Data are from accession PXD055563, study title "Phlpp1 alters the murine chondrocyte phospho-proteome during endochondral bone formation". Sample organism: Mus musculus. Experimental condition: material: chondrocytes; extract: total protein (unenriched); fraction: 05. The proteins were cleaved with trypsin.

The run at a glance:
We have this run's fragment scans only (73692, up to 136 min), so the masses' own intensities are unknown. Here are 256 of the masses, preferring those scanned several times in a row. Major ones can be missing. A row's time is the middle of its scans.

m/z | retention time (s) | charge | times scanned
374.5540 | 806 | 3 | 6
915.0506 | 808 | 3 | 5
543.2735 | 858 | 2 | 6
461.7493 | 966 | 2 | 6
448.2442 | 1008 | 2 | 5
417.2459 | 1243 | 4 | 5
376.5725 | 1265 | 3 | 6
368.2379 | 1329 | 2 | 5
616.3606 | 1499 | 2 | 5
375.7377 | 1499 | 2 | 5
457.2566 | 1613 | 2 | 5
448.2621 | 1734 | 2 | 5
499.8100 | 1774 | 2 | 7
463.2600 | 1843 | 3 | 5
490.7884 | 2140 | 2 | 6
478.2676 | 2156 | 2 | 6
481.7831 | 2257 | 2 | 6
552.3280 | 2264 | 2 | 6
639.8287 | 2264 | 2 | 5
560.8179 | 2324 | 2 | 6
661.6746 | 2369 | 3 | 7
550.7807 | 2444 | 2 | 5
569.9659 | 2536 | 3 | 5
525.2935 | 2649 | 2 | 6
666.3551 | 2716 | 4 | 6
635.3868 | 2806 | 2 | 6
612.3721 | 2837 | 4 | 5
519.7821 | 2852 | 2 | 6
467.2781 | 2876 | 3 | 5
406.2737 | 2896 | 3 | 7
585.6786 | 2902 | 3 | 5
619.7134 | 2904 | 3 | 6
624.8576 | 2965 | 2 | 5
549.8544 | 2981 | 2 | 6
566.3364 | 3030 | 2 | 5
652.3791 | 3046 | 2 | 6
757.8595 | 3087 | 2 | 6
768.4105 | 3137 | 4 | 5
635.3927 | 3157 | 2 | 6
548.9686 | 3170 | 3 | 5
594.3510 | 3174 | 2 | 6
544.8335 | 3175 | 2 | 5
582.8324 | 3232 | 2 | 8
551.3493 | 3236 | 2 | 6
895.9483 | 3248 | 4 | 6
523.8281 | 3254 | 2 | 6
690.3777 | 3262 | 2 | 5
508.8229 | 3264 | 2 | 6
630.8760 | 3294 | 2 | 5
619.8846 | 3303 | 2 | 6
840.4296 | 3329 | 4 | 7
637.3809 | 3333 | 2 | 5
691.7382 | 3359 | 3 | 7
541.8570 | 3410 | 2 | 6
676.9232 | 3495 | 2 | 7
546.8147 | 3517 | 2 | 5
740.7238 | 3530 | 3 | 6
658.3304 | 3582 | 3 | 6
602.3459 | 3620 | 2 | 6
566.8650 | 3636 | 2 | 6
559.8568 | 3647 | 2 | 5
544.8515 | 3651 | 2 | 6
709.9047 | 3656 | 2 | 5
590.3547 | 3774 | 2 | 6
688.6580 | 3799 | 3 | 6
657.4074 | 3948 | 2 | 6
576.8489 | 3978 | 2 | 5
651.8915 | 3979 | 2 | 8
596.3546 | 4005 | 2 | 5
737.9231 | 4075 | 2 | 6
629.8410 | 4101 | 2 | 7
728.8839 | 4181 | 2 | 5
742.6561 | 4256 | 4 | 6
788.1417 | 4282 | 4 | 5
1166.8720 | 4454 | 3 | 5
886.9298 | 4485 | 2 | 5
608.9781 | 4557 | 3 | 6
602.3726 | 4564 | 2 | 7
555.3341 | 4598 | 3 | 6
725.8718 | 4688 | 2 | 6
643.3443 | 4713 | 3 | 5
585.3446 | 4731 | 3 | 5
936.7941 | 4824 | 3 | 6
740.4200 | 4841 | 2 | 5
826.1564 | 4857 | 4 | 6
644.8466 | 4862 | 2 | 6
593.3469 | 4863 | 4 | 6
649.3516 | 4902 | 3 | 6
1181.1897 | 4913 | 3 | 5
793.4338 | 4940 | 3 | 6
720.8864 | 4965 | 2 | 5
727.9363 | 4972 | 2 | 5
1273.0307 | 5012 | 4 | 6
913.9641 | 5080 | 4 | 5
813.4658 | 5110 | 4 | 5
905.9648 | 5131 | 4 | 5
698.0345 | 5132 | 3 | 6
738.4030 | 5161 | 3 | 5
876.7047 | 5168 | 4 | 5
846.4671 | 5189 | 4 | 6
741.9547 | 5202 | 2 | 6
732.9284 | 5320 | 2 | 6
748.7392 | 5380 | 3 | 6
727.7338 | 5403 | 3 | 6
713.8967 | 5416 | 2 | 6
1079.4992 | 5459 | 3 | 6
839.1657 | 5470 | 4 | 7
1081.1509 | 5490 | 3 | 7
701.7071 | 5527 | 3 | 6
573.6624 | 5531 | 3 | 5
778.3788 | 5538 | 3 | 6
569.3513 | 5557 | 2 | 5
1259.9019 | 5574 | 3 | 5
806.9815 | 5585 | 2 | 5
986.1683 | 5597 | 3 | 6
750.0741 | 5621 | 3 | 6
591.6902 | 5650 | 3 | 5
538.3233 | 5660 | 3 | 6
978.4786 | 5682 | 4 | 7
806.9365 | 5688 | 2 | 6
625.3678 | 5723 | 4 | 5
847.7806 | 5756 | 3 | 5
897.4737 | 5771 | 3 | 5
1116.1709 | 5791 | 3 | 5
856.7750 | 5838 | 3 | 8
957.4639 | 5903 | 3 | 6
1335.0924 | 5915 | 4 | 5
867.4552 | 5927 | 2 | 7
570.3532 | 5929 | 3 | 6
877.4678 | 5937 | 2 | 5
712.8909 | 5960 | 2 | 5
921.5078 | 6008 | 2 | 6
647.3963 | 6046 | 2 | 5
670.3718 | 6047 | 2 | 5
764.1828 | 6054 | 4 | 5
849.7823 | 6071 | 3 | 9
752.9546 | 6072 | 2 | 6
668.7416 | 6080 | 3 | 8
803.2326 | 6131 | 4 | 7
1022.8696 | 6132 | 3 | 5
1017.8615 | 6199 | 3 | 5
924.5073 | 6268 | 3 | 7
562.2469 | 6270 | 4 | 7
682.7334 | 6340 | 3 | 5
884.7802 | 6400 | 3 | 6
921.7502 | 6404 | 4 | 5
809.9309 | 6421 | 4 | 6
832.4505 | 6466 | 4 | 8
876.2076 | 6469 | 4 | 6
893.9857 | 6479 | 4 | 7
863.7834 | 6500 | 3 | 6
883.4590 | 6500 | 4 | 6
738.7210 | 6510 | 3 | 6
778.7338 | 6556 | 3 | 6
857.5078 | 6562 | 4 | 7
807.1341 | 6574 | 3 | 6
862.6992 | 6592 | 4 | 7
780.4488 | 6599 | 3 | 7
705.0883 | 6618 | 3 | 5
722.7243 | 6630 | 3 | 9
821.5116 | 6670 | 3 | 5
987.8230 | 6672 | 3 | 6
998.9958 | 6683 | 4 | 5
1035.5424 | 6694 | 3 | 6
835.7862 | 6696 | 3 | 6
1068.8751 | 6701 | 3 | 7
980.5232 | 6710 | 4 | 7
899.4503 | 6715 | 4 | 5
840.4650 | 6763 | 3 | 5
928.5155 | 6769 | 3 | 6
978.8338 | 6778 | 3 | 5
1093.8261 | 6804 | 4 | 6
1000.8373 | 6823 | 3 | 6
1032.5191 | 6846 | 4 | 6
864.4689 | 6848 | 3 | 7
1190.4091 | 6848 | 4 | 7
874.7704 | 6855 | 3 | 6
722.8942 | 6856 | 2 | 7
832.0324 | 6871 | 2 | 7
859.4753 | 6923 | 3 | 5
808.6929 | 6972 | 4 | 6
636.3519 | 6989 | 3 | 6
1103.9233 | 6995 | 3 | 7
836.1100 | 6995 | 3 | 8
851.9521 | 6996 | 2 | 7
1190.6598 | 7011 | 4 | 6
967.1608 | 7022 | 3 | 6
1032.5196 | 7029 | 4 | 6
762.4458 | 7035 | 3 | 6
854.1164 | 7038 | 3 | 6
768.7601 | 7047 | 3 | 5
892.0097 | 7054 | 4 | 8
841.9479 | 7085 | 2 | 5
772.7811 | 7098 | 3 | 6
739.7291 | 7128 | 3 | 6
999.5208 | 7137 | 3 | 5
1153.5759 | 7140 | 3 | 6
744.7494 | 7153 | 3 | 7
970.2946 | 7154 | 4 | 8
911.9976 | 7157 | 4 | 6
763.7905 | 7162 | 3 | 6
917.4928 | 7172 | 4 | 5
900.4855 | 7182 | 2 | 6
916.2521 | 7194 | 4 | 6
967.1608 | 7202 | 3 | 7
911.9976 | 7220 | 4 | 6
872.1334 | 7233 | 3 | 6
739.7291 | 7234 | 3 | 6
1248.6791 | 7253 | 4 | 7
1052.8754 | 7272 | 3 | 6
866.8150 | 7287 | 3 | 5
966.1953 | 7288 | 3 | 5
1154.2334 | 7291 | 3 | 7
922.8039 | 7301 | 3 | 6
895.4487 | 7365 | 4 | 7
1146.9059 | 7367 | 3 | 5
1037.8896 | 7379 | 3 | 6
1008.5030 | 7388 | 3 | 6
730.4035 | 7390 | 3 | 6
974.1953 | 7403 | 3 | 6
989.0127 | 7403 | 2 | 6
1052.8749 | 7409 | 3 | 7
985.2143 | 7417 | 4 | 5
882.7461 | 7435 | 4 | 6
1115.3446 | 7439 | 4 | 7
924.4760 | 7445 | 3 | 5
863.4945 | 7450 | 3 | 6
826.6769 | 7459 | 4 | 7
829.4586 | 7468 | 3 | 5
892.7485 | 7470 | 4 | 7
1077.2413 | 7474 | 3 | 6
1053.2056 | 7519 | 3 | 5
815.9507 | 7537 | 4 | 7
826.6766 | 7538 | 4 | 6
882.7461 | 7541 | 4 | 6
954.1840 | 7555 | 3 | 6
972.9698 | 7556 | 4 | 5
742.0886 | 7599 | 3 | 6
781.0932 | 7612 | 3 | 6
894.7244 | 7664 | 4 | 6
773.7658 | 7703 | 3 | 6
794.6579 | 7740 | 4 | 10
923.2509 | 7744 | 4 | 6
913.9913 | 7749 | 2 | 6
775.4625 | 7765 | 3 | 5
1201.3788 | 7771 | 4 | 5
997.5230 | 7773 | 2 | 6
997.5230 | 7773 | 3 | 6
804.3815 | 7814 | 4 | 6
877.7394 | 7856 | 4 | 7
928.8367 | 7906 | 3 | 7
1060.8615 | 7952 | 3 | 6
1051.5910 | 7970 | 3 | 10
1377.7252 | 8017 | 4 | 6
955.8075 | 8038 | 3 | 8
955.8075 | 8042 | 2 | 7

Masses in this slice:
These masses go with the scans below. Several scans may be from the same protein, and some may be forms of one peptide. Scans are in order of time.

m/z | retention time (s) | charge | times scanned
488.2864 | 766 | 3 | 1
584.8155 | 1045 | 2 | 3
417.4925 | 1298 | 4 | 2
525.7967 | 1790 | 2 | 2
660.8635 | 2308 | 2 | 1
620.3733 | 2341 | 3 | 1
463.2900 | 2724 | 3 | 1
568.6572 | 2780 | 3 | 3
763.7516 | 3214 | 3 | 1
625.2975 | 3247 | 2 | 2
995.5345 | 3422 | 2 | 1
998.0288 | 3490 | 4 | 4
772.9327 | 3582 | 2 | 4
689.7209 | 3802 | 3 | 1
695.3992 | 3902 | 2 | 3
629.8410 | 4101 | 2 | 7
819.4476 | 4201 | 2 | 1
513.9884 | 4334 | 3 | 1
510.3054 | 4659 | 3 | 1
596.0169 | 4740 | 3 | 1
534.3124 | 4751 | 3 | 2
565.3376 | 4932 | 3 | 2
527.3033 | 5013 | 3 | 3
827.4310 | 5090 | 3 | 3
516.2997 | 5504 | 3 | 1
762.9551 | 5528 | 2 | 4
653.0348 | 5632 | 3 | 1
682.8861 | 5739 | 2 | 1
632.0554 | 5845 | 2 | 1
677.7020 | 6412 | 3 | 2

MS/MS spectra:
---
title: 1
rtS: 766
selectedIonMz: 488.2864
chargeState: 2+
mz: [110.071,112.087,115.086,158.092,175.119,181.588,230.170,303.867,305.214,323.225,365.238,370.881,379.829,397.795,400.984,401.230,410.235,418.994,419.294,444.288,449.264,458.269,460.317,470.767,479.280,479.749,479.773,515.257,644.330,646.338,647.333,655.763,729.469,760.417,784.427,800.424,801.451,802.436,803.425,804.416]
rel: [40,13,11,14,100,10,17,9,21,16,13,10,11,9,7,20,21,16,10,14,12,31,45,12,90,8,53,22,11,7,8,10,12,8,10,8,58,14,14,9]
Proposed peptides: unknown

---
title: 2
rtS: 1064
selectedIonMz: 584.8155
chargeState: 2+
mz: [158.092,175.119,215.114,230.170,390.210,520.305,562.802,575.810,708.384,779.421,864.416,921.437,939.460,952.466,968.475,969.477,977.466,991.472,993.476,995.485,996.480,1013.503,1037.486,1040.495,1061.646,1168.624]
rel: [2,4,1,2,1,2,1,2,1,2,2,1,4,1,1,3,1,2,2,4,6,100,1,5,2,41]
Proposed peptides:
  (+304.21)-SGATTGTGGR - 0.75
Source protein: Phosphoribosylformylglycinamidine synthase (Pfas, Q5SUR0), if the peptide is right
Marked peaks: 1168.624 precursor, 175.119 y1, 158.092 y1-NH3, 575.810 precursor-H2O++, 779.421 b6, 520.305 b3, 215.114 y2-NH3, 390.210 y4

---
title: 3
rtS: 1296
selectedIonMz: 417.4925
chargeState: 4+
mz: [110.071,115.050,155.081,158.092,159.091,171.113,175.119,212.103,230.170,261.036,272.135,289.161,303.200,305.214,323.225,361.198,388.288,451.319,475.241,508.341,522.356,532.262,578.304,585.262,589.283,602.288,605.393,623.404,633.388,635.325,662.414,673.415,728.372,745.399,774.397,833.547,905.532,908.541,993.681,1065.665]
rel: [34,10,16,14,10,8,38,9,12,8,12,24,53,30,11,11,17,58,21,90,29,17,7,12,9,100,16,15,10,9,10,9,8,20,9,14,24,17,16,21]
Proposed peptides:
  (+304.21)-RGK(+304.21)DPSENR - 0.90
Source protein: Band 4.1-like protein 2 (Epb41l2, O70318)
Marked peaks: 602.288 y5, 175.119 y1, 305.214 intact tag, 289.161 y2, 1065.665 b4, 158.092 y1-NH3, 272.135 y2-NH3, 585.262 y5-NH3

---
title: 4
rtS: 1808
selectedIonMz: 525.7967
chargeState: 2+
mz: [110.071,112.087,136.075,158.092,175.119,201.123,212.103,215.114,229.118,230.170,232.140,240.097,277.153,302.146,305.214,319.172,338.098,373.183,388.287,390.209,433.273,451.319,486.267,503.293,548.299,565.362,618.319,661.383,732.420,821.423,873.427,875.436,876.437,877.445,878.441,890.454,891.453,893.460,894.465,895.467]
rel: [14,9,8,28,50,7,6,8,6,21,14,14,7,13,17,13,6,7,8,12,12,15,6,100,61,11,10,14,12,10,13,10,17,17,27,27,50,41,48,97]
Proposed peptides:
  (+304.21)-QDIASGR - 0.99
Source protein: Band 4.1-like protein 2 (Epb41l2, O70318) (or a close relative)
Marked peaks: 503.293 y5, 548.299 b2, 175.119 y1, 158.092 y1-NH3, 305.214 intact tag, 661.383 b3, 232.140 y2, 302.146 y3-NH3, 319.172 y3, 433.273 b1, 390.209 y4, 732.420 b4, 618.319 y6, 112.087 imm R-NH3, 215.114 y2-NH3, 201.123 int DI-CO, 373.183 y4-NH3, 229.118 int DI, 486.267 y5-NH3

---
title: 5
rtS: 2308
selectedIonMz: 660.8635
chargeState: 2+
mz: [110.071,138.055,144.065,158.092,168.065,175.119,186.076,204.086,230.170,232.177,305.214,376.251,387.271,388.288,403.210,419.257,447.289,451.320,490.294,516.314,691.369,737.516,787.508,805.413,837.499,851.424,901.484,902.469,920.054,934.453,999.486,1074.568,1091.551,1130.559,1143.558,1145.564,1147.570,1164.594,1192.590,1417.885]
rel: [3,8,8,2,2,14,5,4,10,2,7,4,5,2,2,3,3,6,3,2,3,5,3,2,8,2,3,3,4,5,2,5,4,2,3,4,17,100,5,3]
Proposed peptides:
  (+304.21)-NASNNELVR - 0.99
Source protein: Small ribosomal subunit protein eS8 (Rps8, P62242)
Marked peaks: 175.119 y1, 305.214 intact tag, 387.271 y3, 934.453 b6, 691.369 b4, 419.257 b1, 490.294 b2, 902.469 y8, 158.092 y1-NH3, 805.413 b5, 516.314 y4

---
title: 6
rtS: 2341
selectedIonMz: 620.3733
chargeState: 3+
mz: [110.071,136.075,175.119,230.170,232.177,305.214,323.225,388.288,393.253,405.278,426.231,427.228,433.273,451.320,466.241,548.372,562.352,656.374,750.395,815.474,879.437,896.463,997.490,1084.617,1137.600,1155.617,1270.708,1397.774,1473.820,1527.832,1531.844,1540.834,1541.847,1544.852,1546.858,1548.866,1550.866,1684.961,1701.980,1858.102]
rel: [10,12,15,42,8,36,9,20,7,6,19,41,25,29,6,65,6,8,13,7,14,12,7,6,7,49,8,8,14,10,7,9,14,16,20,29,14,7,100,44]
Proposed peptides:
  (+304.21)-QTSEEK(+304.21)PK(+304.21) - 0.99
Source protein: Microprocessor complex subunit DGCR8 (Dgcr8, Q9EQM6)
Marked peaks: 548.372 y2, 305.214 intact tag, 451.320 y1, 433.273 b1, 879.437 b5, 750.395 b4, 656.374 b6++, 405.278 a1

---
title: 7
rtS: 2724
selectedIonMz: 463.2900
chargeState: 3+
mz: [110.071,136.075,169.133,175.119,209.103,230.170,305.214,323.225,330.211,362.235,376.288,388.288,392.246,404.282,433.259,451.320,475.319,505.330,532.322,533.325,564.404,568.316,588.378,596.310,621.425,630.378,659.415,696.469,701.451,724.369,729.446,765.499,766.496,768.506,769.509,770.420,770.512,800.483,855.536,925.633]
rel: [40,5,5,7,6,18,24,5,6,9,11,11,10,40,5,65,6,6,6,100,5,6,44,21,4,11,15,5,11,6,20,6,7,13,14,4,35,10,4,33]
Proposed peptides:
  (+304.21)-VEPVAHK(+304.21) - 0.99
Source protein: Band 4.1-like protein 2 (Epb41l2, O70318)
Marked peaks: 533.325 b2, 451.320 y1, 588.378 y2, 110.071 imm H, 404.282 b1, 305.214 intact tag, 729.446 b4, 659.415 y3, 376.288 a1, 630.378 b3, 701.451 a4, 800.483 b5, 209.103 int AH, 505.330 a2, 330.211 y3++, 855.536 y5

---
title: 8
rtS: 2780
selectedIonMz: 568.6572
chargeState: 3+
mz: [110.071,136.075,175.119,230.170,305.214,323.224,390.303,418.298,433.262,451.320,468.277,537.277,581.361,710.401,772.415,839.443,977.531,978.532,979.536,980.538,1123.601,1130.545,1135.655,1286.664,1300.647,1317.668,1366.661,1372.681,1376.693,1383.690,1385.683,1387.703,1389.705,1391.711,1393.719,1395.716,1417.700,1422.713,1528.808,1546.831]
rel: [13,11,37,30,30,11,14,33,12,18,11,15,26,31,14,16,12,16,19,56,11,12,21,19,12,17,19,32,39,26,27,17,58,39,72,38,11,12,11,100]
Proposed peptides:
  (+304.21)-LYEEGSNK(+304.21)R - 0.99
Source protein: Proteasome subunit alpha type-3 (Psma3, O70435)
Marked peaks: 175.119 y1, 418.298 b1, 710.401 b3, 305.214 intact tag, 581.361 b2, 1286.664 y8, 839.443 b4, 390.303 a1, 977.531 y6-NH3, 433.262 y5++, 1123.601 y7, 136.075 imm Y

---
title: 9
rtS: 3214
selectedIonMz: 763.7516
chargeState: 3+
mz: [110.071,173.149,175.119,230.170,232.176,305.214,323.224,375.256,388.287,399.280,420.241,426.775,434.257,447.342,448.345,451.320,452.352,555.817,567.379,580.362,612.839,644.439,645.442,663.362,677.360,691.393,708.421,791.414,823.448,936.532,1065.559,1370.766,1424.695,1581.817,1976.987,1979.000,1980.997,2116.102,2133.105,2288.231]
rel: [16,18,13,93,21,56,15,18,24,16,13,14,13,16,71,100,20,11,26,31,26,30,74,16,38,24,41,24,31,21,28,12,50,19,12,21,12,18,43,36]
Proposed peptides:
  (+304.21)-K(+304.21)DEENELDQEK(+304.21) - 0.99
Source protein: Microprocessor complex subunit DGCR8 (Dgcr8, Q9EQM6)
Marked peaks: 451.320 y1, 305.214 intact tag, 708.421 y3, 677.360 b6++, 823.448 y4, 580.362 y2, 612.839 b5++, 691.393 y3-NH3, 791.414 b8++, 936.532 y5, 1581.817 b8, 426.775 b2++, 555.817 b4++

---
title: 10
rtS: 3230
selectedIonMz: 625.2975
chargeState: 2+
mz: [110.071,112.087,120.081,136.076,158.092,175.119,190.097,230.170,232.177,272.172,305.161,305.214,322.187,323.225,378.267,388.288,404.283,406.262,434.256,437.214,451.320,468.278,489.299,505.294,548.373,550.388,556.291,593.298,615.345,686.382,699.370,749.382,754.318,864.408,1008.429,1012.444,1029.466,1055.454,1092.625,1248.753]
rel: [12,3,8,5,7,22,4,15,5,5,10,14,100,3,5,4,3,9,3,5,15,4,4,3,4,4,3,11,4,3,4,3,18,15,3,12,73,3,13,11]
Proposed peptides:
  (+304.21)-TM(+15.99)MEDFR - 0.50
  (+304.21)-TMM(+15.99)EDFR - 0.45
Source protein: Eukaryotic translation initiation factor 3 subunit B (Eif3b, Q8JZQ9)
Marked peaks for the leading candidate: 322.187 y2, 175.119 y1, 864.408 b5-CH4SO, 305.214 intact tag, 593.298 precursor-CH4SO++, 305.161 y2-NH3, 406.262 b1, 120.081 imm F, 158.092 y1-NH3, 378.267 a1, 437.214 y3, 489.299 b2-CH4SO, 749.382 b4-CH4SO, 112.087 imm R-NH3

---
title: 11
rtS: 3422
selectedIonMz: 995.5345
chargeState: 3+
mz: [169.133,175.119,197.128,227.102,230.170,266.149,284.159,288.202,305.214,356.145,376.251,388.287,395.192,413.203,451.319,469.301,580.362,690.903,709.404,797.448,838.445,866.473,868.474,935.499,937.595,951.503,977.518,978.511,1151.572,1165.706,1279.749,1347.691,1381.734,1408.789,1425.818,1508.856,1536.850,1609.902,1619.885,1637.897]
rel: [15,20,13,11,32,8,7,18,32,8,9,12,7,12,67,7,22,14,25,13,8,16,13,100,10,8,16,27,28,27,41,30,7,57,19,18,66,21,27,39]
Proposed peptides:
  (+304.21)-AK(+304.21)EVENEQTPVSEPEEEK(+304.21) - 0.99
Source protein: Band 4.1-like protein 2 (Epb41l2, O70318)
Marked peaks: 935.499 y5, 451.319 y1, 1536.850 b8, 1408.789 b7, 1279.749 b6, 1637.897 b9, 305.214 intact tag, 1347.691 y9, 1151.572 y7, 1165.706 b5, 1619.885 b9-H2O, 709.404 y3, 580.362 y2, 1609.902 a9, 1508.856 a8, 169.133 int PV-CO, 197.128 int PV, 413.203 int PVSE, 227.102 int EP, 937.595 b3, 376.251 b1, 266.149 int PVS-H2O, 356.145 int EPE, 838.445 y4, 469.301 b3++, 284.159 int PVS

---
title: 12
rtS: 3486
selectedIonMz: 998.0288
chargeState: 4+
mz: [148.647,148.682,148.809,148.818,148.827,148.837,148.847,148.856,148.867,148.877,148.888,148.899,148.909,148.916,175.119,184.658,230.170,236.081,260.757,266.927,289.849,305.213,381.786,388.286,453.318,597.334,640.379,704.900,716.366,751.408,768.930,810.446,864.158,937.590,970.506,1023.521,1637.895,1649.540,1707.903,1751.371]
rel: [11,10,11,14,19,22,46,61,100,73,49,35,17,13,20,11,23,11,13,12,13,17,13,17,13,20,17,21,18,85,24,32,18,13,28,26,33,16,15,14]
Proposed peptides:
  (+304.21)-AK(+304.21)EVENEQTPVSEPEEEK(+304.21)GSQPGPPVER - 0.90
Source protein: Band 4.1-like protein 2 (Epb41l2, O70318)
Marked peaks: 751.408 y7, 1637.895 b9, 810.446 b9-H2O++, 970.506 y15++, 1023.521 y10, 768.930 b8++, 704.900 b7++, 597.334 y5, 175.119 y1, 305.213 intact tag, 640.379 b6++, 937.590 b3

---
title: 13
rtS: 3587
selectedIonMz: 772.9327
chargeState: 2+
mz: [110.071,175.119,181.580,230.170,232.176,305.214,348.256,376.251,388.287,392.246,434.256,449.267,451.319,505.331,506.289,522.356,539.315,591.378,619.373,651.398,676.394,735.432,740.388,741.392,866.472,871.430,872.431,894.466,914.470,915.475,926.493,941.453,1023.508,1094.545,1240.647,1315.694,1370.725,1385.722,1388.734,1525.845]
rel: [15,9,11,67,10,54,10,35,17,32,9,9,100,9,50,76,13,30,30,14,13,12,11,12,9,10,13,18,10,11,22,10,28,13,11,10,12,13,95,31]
Proposed peptides:
  (+304.21)-SGGIGSMEAK(+304.21) - 0.99
Source protein: Phosphoribosylformylglycinamidine synthase (Pfas, Q5SUR0)
Marked peaks: 451.319 y1, 522.356 y2, 305.214 intact tag, 506.289 b3, 392.246 b1, 619.373 b4, 591.378 a4, 1023.508 b8, 926.493 y6, 894.466 b7, 651.398 y3, 676.394 b5, 1094.545 b9, 505.331 y2-NH3, 449.267 b2, 866.472 a7

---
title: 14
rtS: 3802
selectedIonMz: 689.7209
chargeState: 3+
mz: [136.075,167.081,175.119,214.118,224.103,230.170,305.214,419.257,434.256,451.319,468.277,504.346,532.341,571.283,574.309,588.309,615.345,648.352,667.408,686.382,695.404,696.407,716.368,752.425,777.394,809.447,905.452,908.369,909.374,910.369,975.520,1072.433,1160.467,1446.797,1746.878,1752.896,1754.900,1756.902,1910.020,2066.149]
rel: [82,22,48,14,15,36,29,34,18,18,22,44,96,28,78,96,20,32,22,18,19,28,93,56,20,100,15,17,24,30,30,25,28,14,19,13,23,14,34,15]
Proposed peptides:
  (+304.21)-TNTPVK(+304.21)EDWNVR - 0.90
Source protein: General transcription factor II-I (Gtf2i, Q9ESZ8)
Marked peaks: 574.309 y4, 175.119 y1, 305.214 intact tag, 1446.797 y9

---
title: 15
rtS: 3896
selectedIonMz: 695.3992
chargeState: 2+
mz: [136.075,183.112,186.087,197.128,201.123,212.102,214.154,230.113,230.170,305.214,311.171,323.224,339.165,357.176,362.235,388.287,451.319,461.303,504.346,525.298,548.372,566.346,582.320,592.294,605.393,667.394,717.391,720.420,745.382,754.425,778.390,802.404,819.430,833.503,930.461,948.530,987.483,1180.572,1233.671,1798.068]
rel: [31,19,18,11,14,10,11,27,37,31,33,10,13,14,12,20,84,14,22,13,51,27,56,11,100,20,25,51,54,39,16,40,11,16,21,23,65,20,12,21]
Proposed peptides:
  VTQLDLDGPK(+304.21) - 0.99
Source protein: 28 kDa heat- and acid-stable phosphoprotein (Pdap1, Q3UHX2)
Marked peaks: 605.393 y3, 451.319 y1, 720.420 y4, 548.372 y2, 311.171 b3-H2O, 305.214 intact tag, 948.530 y6, 183.112 b2-H2O, 833.503 y5, 201.123 b2, 357.176 int QLD

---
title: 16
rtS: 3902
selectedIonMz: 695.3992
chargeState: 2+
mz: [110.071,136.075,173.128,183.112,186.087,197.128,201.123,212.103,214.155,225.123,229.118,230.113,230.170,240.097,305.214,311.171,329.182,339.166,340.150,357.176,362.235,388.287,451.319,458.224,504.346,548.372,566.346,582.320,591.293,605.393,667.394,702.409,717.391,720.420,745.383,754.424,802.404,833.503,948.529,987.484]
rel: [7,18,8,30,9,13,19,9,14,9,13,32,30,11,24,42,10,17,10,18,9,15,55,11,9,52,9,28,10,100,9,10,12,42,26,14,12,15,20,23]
The same precursor as scan 15 and at about the same time. The peaks in common include scan 15's b2, y1, y2, y3, y4, y5 and y6.
Proposed peptides:
  VTQLDLDGPK(+304.21) - 0.99
Source protein: 28 kDa heat- and acid-stable phosphoprotein (Pdap1, Q3UHX2)
Marked peaks: 605.393 y3, 451.319 y1, 548.372 y2, 720.420 y4, 311.171 b3-H2O, 230.113 int TQ, 183.112 b2-H2O, 305.214 intact tag, 948.529 y6, 201.123 b2, 357.176 int QLD, 833.503 y5, 229.118 int LD, 458.224 int TQLD, 329.182 b3, 702.409 y4-H2O, 212.103 int TQ-H2O, 173.128 a2

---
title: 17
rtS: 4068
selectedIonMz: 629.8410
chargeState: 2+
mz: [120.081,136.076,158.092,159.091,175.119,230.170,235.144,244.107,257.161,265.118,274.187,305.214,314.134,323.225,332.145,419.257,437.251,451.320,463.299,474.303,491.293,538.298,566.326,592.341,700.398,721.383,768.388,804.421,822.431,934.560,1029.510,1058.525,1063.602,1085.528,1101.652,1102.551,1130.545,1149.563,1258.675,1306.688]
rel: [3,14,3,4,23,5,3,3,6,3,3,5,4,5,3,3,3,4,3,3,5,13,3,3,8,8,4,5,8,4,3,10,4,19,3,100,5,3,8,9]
Proposed peptides:
  (+304.21)-WTETYVR - 0.99
Source protein: Eukaryotic translation initiation factor 3 subunit B (Eif3b, Q8JZQ9)
Marked peaks: 175.119 y1, 136.076 imm Y, 538.298 y4, 1258.675 precursor, 721.383 b3, 822.431 b4, 257.161 y2-NH3, 305.214 intact tag, 804.421 b4-H2O, 491.293 b1, 768.388 y6, 159.091 imm W, 314.134 int TET-H2O, 592.341 b2, 274.187 y2, 158.092 y1-NH3, 332.145 int TET, 437.251 y3, 463.299 a1

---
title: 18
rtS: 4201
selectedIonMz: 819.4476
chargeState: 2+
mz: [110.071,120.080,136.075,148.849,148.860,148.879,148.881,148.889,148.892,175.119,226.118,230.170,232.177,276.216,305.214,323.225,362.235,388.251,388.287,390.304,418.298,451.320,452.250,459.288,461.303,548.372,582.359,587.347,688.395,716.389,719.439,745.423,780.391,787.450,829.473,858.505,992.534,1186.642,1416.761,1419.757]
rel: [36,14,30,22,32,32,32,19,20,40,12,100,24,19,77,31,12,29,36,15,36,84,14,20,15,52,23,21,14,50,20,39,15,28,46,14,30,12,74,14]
Proposed peptides:
  (+304.21)-M(+15.99)AQELYMK(+304.21) - 0.99
Source protein: Eukaryotic translation initiation factor 3 subunit B (Eif3b, Q8JZQ9)
Marked peaks: 451.320 y1, 305.214 intact tag, 716.389 b4-CH4SO, 829.473 b5-CH4SO, 745.423 y3, 992.534 b6-CH4SO, 136.075 imm Y, 787.450 precursor-CH4SO++, 582.359 y2, 587.347 b3-CH4SO, 459.288 b2-CH4SO, 780.391 b4, 452.250 b1, 858.505 y4, 1186.642 y7

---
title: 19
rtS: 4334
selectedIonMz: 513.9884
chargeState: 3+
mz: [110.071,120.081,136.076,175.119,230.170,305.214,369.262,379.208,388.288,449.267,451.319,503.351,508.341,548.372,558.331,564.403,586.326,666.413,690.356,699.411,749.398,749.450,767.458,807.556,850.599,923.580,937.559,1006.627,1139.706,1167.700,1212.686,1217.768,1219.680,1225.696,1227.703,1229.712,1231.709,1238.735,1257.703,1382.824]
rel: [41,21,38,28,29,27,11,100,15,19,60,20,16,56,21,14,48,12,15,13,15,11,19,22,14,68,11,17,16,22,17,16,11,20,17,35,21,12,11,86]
Proposed peptides:
  (+304.21)-SGHLYIIK(+304.21) as its M+1 isotope - 0.90
Source protein: Transient receptor potential cation channel subfamily M member 7 (Trpm7, Q923J1)
Marked peaks: 451.319 y1, 586.326 b3, 110.071 imm H, 136.076 imm Y, 305.214 intact tag, 558.331 a3, 449.267 b2, 564.403 y2, 699.411 b4

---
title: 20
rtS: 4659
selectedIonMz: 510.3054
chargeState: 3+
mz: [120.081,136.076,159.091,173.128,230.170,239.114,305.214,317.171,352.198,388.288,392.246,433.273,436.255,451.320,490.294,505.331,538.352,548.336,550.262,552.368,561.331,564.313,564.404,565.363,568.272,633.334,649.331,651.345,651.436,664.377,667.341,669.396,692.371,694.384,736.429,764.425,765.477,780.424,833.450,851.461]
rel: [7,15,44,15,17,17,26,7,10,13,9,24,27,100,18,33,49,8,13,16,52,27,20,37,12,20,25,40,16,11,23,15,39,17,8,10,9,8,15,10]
Proposed peptides:
  (+304.21)-MQSLSLNK(+304.21) - 0.99
Source protein: 28 kDa heat- and acid-stable phosphoprotein (Pdap1, Q3UHX2)
Marked peaks: 451.320 y1, 651.345 b3, 565.363 y2, 436.255 b1, 564.313 b2, 305.214 intact tag, 633.334 b3-H2O, 833.450 b5-H2O, 851.461 b5, 764.425 b4, 765.477 y4, 548.336 y2-NH3

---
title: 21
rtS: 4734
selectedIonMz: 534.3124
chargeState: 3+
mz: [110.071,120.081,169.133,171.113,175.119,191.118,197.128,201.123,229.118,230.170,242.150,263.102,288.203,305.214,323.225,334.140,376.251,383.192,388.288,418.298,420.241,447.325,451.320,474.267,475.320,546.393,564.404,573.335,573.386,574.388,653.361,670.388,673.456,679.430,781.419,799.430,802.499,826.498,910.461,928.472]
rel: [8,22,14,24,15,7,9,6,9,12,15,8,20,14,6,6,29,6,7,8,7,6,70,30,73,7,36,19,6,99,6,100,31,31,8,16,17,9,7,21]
Proposed peptides:
  (+304.21)-AVVVEEPVGELR - 0.99
Source protein: Phosphoribosylformylglycinamidine synthase (Pfas, Q5SUR0)
Marked peaks: 670.388 y6, 574.388 b3, 475.320 b2, 673.456 b4, 474.267 y4, 376.251 b1, 928.472 y8, 288.203 y2, 573.335 y5, 802.499 b5, 799.430 y7, 175.119 y1, 305.214 intact tag, 169.133 int PV-CO, 197.128 int PV, 229.118 int VE, 781.419 y7-H2O, 546.393 a3, 910.461 y8-H2O, 653.361 y6-NH3, 447.325 a2, 383.192 int EPVG, 201.123 int VE-CO

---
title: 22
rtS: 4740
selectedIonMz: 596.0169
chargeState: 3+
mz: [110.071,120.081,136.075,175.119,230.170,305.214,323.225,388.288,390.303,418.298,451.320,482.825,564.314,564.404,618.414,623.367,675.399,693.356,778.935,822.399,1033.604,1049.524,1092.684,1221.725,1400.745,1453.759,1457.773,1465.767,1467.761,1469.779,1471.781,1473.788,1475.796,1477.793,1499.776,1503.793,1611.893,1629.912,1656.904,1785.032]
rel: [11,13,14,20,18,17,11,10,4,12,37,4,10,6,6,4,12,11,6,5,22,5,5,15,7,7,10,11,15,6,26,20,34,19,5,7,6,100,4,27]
Proposed peptides:
  (+304.21)-K(+304.21)QVEELFER - 0.90
Source protein: General transcription factor II-I (Gtf2i, Q9ESZ8)
Marked peaks: 175.119 y1, 305.214 intact tag, 120.081 imm F, 693.356 y5, 564.314 y4, 1049.524 y8, 822.399 y6, 482.825 b3++

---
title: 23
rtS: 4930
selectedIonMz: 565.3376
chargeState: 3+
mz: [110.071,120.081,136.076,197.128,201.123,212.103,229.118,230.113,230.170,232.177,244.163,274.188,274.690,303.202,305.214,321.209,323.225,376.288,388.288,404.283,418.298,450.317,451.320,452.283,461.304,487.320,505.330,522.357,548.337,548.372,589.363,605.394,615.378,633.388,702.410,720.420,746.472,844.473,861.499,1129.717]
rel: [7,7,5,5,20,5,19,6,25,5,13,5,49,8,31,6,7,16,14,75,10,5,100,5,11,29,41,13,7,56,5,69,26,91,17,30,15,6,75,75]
Relative to scan 15, the neutral mass is about 304.21 Da heavier. Recurring here: scan 15's y1, y2, y3 and y4. Moved by the same mass: that scan's b2 to 505.330.
Proposed peptides:
  (+304.21)-VTQLDLDGPK(+304.21) - 0.99
Source protein: 28 kDa heat- and acid-stable phosphoprotein (Pdap1, Q3UHX2)
Marked peaks: 451.320 y1, 633.388 b3, 404.283 b1, 861.499 b5, 605.394 y3, 548.372 y2, 274.690 y2++, 505.330 b2, 305.214 intact tag, 720.420 y4, 487.320 b2-H2O, 615.378 b3-H2O, 201.123 int LD-CO, 229.118 int LD, 702.410 y4-H2O, 376.288 a1, 746.472 b4, 303.202 y3++, 844.473 b5-NH3, 230.113 int TQ, 212.103 int TQ-H2O

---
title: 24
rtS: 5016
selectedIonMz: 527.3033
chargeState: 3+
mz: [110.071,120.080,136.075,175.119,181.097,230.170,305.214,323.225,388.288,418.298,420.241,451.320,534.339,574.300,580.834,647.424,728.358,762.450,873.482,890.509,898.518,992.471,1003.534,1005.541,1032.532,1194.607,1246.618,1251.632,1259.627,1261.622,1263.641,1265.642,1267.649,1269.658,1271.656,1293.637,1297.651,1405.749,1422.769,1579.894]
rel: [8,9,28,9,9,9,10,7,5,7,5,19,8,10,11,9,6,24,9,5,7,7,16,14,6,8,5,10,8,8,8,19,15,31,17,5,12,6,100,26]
Proposed peptides:
  (+304.21)-DGVVFGVEK(+304.21), carrying a sodium ion in place of a proton (+21.982 Da) at an undetermined site - 0.15
  (+304.21)-VHFEDLVFLR as its M+1 isotope - 0.10
Source protein: Proteasome subunit alpha type-3 (Psma3, O70435), if the peptide is right
Marked peaks for the leading candidate: 1579.894 precursor, 451.320 y1, 580.834 y8++, 305.214 intact tag, 120.080 imm F, 420.241 b1

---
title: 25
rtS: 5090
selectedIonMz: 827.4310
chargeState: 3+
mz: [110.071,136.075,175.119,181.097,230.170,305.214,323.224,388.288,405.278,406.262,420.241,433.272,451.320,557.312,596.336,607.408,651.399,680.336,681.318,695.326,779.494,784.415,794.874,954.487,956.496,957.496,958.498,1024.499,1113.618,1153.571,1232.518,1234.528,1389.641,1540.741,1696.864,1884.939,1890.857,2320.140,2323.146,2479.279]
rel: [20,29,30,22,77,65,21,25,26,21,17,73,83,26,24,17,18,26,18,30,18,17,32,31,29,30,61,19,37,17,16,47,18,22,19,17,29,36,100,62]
Proposed peptides:
  (+304.21)-QYTSPEEIDAQLQAEK(+304.21) with a sodium ion in place of a proton (+21.982 Da); the site is not settled - 0.40
Source protein: 28 kDa heat- and acid-stable phosphoprotein (Pdap1, Q3UHX2), if the peptide is right
Marked peaks: 451.320 y1, 433.272 b1, 305.214 intact tag, 136.075 imm Y, 405.278 a1, 596.336 b2, 1024.499 y15++, 1696.864 y12, 1389.641 b9, 651.399 y3, 784.415 b4, 1884.939 y14

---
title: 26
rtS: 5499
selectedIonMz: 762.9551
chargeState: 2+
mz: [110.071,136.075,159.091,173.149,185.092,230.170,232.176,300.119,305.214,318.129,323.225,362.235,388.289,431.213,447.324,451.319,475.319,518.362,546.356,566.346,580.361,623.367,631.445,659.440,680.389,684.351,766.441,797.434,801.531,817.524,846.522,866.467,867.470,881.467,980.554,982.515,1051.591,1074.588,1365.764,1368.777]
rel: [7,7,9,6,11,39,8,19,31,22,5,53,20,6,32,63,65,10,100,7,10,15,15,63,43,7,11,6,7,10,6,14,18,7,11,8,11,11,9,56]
Proposed peptides:
  (+304.21)-GIALWGGDK(+304.21) - 0.99
Source protein: Eukaryotic translation initiation factor 3 subunit B (Eif3b, Q8JZQ9)
Marked peaks: 546.356 b3, 475.319 b2, 659.440 b4, 451.319 y1, 362.235 b1, 680.389 y4, 447.324 a2, 305.214 intact tag, 623.367 y3, 631.445 a4, 866.467 y5, 1074.588 b8, 518.362 a3, 159.091 imm W, 566.346 y2

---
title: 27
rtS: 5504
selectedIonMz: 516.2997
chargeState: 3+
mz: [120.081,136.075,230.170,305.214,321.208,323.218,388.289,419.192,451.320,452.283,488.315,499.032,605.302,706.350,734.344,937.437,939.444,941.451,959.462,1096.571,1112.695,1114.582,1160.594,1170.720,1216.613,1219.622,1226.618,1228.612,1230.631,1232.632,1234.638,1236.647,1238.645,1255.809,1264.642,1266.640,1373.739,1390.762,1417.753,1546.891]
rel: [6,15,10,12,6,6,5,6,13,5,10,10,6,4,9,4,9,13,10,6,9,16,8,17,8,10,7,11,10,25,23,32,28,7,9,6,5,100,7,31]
Proposed peptides: none found

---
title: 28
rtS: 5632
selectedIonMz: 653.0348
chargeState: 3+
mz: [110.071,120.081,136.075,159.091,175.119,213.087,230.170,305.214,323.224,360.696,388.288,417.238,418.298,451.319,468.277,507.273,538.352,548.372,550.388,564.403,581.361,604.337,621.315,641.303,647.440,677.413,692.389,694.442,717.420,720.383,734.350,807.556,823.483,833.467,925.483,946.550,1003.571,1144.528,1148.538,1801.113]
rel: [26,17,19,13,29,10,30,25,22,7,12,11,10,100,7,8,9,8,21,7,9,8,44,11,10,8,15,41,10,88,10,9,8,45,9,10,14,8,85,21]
Proposed peptides:
  (+304.21)-SDNVLLGMEGSVK(+304.21) - 0.99
Source protein: Serine/threonine-protein kinase PAK 2 (Pak2, Q8CIN4)
Marked peaks: 451.319 y1, 720.383 b4, 833.467 b5, 621.315 b3, 694.442 y4, 305.214 intact tag, 550.388 y2, 692.389 a4, 1003.571 b7, 946.550 b6, 823.483 y5, 677.413 y4-NH3, 507.273 b2

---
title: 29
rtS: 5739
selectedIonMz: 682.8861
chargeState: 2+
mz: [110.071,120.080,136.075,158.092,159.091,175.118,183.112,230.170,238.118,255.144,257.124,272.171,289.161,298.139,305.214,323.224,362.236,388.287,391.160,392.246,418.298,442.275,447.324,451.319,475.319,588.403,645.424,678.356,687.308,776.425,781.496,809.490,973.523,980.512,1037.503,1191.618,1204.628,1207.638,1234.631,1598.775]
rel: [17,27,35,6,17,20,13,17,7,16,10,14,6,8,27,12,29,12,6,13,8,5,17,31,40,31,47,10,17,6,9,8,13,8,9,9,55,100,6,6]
Proposed peptides:
  (+304.21)-SPTWFGIPR - 0.99
Source protein: General transcription factor II-I (Gtf2i, Q9ESZ8)
Marked peaks: 305.214 intact tag, 120.080 imm F, 175.118 y1, 159.091 imm W, 255.144 y2-NH3, 272.171 y2, 392.246 b1, 973.523 y8, 980.512 b6, 776.425 b4, 158.092 y1-NH3, 442.275 y4

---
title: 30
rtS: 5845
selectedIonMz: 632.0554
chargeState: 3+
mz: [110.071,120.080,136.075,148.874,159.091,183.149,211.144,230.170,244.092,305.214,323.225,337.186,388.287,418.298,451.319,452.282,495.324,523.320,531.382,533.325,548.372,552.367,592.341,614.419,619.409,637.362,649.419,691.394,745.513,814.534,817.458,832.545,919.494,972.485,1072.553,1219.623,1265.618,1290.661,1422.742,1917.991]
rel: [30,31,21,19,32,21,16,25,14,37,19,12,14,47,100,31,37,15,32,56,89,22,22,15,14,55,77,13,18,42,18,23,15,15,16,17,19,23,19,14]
Proposed peptides:
  (+304.21)-LITLSVQDAPTK(+304.21) - 0.99
Source protein: Microprocessor complex subunit DGCR8 (Dgcr8, Q9EQM6)
Marked peaks: 451.319 y1, 649.419 y3, 418.298 b1, 814.534 b5-H2O, 305.214 intact tag, 531.382 b2, 832.545 b5, 552.367 y2, 745.513 b4, 614.419 b3-H2O

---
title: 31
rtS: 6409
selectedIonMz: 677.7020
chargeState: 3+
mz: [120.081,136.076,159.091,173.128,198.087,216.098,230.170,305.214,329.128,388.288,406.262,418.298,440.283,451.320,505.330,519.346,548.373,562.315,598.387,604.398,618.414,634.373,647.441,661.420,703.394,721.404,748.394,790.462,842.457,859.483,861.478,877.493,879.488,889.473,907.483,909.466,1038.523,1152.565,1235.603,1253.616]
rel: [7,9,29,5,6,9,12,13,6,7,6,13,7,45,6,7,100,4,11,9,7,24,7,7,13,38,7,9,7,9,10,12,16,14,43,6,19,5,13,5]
Proposed peptides:
  (+304.21)-TIDSWMNTMVPK(+304.21) - 0.99
Source protein: Glia-derived nexin (Serpine2, Q07235)
Marked peaks: 548.373 y2, 451.320 y1, 907.483 b5, 721.404 b4, 159.091 imm W, 634.373 b3, 1038.523 b6, 879.488 a5, 889.473 b5-H2O, 305.214 intact tag, 1235.603 b8-H2O, 703.394 b4-H2O, 216.098 int NT, 647.441 y3, 519.346 b2, 198.087 int NT-H2O, 406.262 b1, 1253.616 b8, 1152.565 b7
Apparently also in the isolation window: (+304.21)-LSVGESISLDEFK(+304.21), 3+, precursor 678.05. Ions: 505.330 b2, 598.387 y2, 604.398 b3, 661.420 b4, 790.462 b5, 842.457 y4, 877.493 b6

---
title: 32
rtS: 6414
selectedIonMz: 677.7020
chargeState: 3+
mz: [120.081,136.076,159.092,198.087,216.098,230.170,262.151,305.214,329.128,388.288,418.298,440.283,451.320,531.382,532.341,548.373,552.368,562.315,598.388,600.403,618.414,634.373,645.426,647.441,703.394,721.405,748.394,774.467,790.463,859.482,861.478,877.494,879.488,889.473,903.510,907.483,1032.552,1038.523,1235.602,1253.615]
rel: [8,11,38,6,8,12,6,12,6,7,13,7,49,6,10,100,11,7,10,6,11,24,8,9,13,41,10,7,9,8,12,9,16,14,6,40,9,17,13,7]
The same precursor as scan 31 and at about the same time. The peaks in common include that scan's b3, b4, b5, b6, b8, y1, y2 and y3.
Proposed peptides:
  (+304.21)-TIDSWMNTMVPK(+304.21) - 0.98
Source protein: Glia-derived nexin (Serpine2, Q07235)
Marked peaks: 548.373 y2, 451.320 y1, 721.405 b4, 907.483 b5, 159.092 imm W, 634.373 b3, 1038.523 b6, 879.488 a5, 889.473 b5-H2O, 703.394 b4-H2O, 1235.602 b8-H2O, 305.214 intact tag, 647.441 y3, 216.098 int NT, 1253.615 b8, 198.087 int NT-H2O

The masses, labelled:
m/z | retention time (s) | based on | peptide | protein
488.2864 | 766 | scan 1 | unknown | -
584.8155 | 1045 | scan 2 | (+304.21)-SGATTGTGGR (uncertain) | Pfas, if the peptide is right
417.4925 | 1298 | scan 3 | (+304.21)-RGK(+304.21)DPSENR | Epb41l2
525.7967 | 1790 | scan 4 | (+304.21)-QDIASGR | Epb41l2 (or a close relative)
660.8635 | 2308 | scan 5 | (+304.21)-NASNNELVR | Rps8
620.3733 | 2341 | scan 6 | (+304.21)-QTSEEK(+304.21)PK(+304.21) | Dgcr8
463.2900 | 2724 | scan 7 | (+304.21)-VEPVAHK(+304.21) | Epb41l2
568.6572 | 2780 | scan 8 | (+304.21)-LYEEGSNK(+304.21)R | Psma3
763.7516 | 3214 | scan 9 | (+304.21)-K(+304.21)DEENELDQEK(+304.21) | Dgcr8
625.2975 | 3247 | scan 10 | (+304.21)-TM(+15.99)MEDFR (site uncertain) | Eif3b
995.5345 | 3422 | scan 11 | (+304.21)-AK(+304.21)EVENEQTPVSEPEEEK(+304.21) | Epb41l2
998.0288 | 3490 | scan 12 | (+304.21)-AK(+304.21)EVENEQTPVSEPEEEK(+304.21)GSQPGPPVER | Epb41l2
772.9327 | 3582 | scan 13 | (+304.21)-SGGIGSMEAK(+304.21) | Pfas
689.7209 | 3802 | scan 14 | (+304.21)-TNTPVK(+304.21)EDWNVR | Gtf2i
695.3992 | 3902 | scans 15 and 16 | VTQLDLDGPK(+304.21) | Pdap1
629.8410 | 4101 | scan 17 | (+304.21)-WTETYVR | Eif3b
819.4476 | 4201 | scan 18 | (+304.21)-M(+15.99)AQELYMK(+304.21) | Eif3b
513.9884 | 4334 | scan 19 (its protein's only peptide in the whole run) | (+304.21)-SGHLYIIK(+304.21) as its M+1 isotope | Trpm7 (rests on one peptide)
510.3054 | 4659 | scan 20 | (+304.21)-MQSLSLNK(+304.21) | Pdap1
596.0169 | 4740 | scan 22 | (+304.21)-K(+304.21)QVEELFER | Gtf2i
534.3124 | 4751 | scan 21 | (+304.21)-AVVVEEPVGELR | Pfas
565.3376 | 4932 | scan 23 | (+304.21)-VTQLDLDGPK(+304.21) | Pdap1
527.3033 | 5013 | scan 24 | (+304.21)-DGVVFGVEK(+304.21) plus a sodium ion in place of a proton (+21.982 Da), site not determined (only a guess) | Psma3, if the peptide is right
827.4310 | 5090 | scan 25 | (+304.21)-QYTSPEEIDAQLQAEK(+304.21) with a sodium ion in place of a proton (+21.982 Da) (unlocalised) (only a guess) | Pdap1, if the peptide is right
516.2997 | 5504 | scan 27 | unknown | -
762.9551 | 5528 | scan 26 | (+304.21)-GIALWGGDK(+304.21) | Eif3b
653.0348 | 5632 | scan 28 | (+304.21)-SDNVLLGMEGSVK(+304.21) | Pak2
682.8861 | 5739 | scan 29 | (+304.21)-SPTWFGIPR | Gtf2i
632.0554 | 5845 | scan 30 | (+304.21)-LITLSVQDAPTK(+304.21) | Dgcr8
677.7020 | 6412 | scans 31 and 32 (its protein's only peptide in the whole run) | (+304.21)-TIDSWMNTMVPK(+304.21) | Serpine2 (rests on one peptide)

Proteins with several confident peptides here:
- Scans 3, 4, 7, 11 and 12: 5 peptides of Band 4.1-like protein 2 (Epb41l2, O70318). These scans cover residues 27-54, 63-71, 312-318 and 709-715 of its 988 residues. 1 of the peptides could also come from a close relative.
- Scans 6, 9 and 30: 3 peptides of Microprocessor complex subunit DGCR8 (Dgcr8, Q9EQM6). These scans cover residues 182-192, 489-500 and 583-590 of its 773 residues.
- Scans 10, 17, 18 and 26: 4 peptides of Eukaryotic translation initiation factor 3 subunit B (Eif3b, Q8JZQ9). These scans cover residues 324-330, 345-353, 741-747 and 752-759 of its 803 residues.
- Scans 13 and 21: 2 peptides of Phosphoribosylformylglycinamidine synthase (Pfas, Q5SUR0). These scans cover residues 427-436 and 996-1007 of its 1337 residues. Scan 2 may belong here too.
- Scans 14, 22 and 29: 3 peptides of General transcription factor II-I (Gtf2i, Q9ESZ8). These scans cover residues 363-371, 556-567 and 620-628 of its 998 residues.
- Scans 15, 16, 20 and 23: 2 peptides of 28 kDa heat- and acid-stable phosphoprotein (Pdap1, Q3UHX2). These scans cover residues 96-105 and 174-181 of its 181 residues. Scan 25 may belong here too.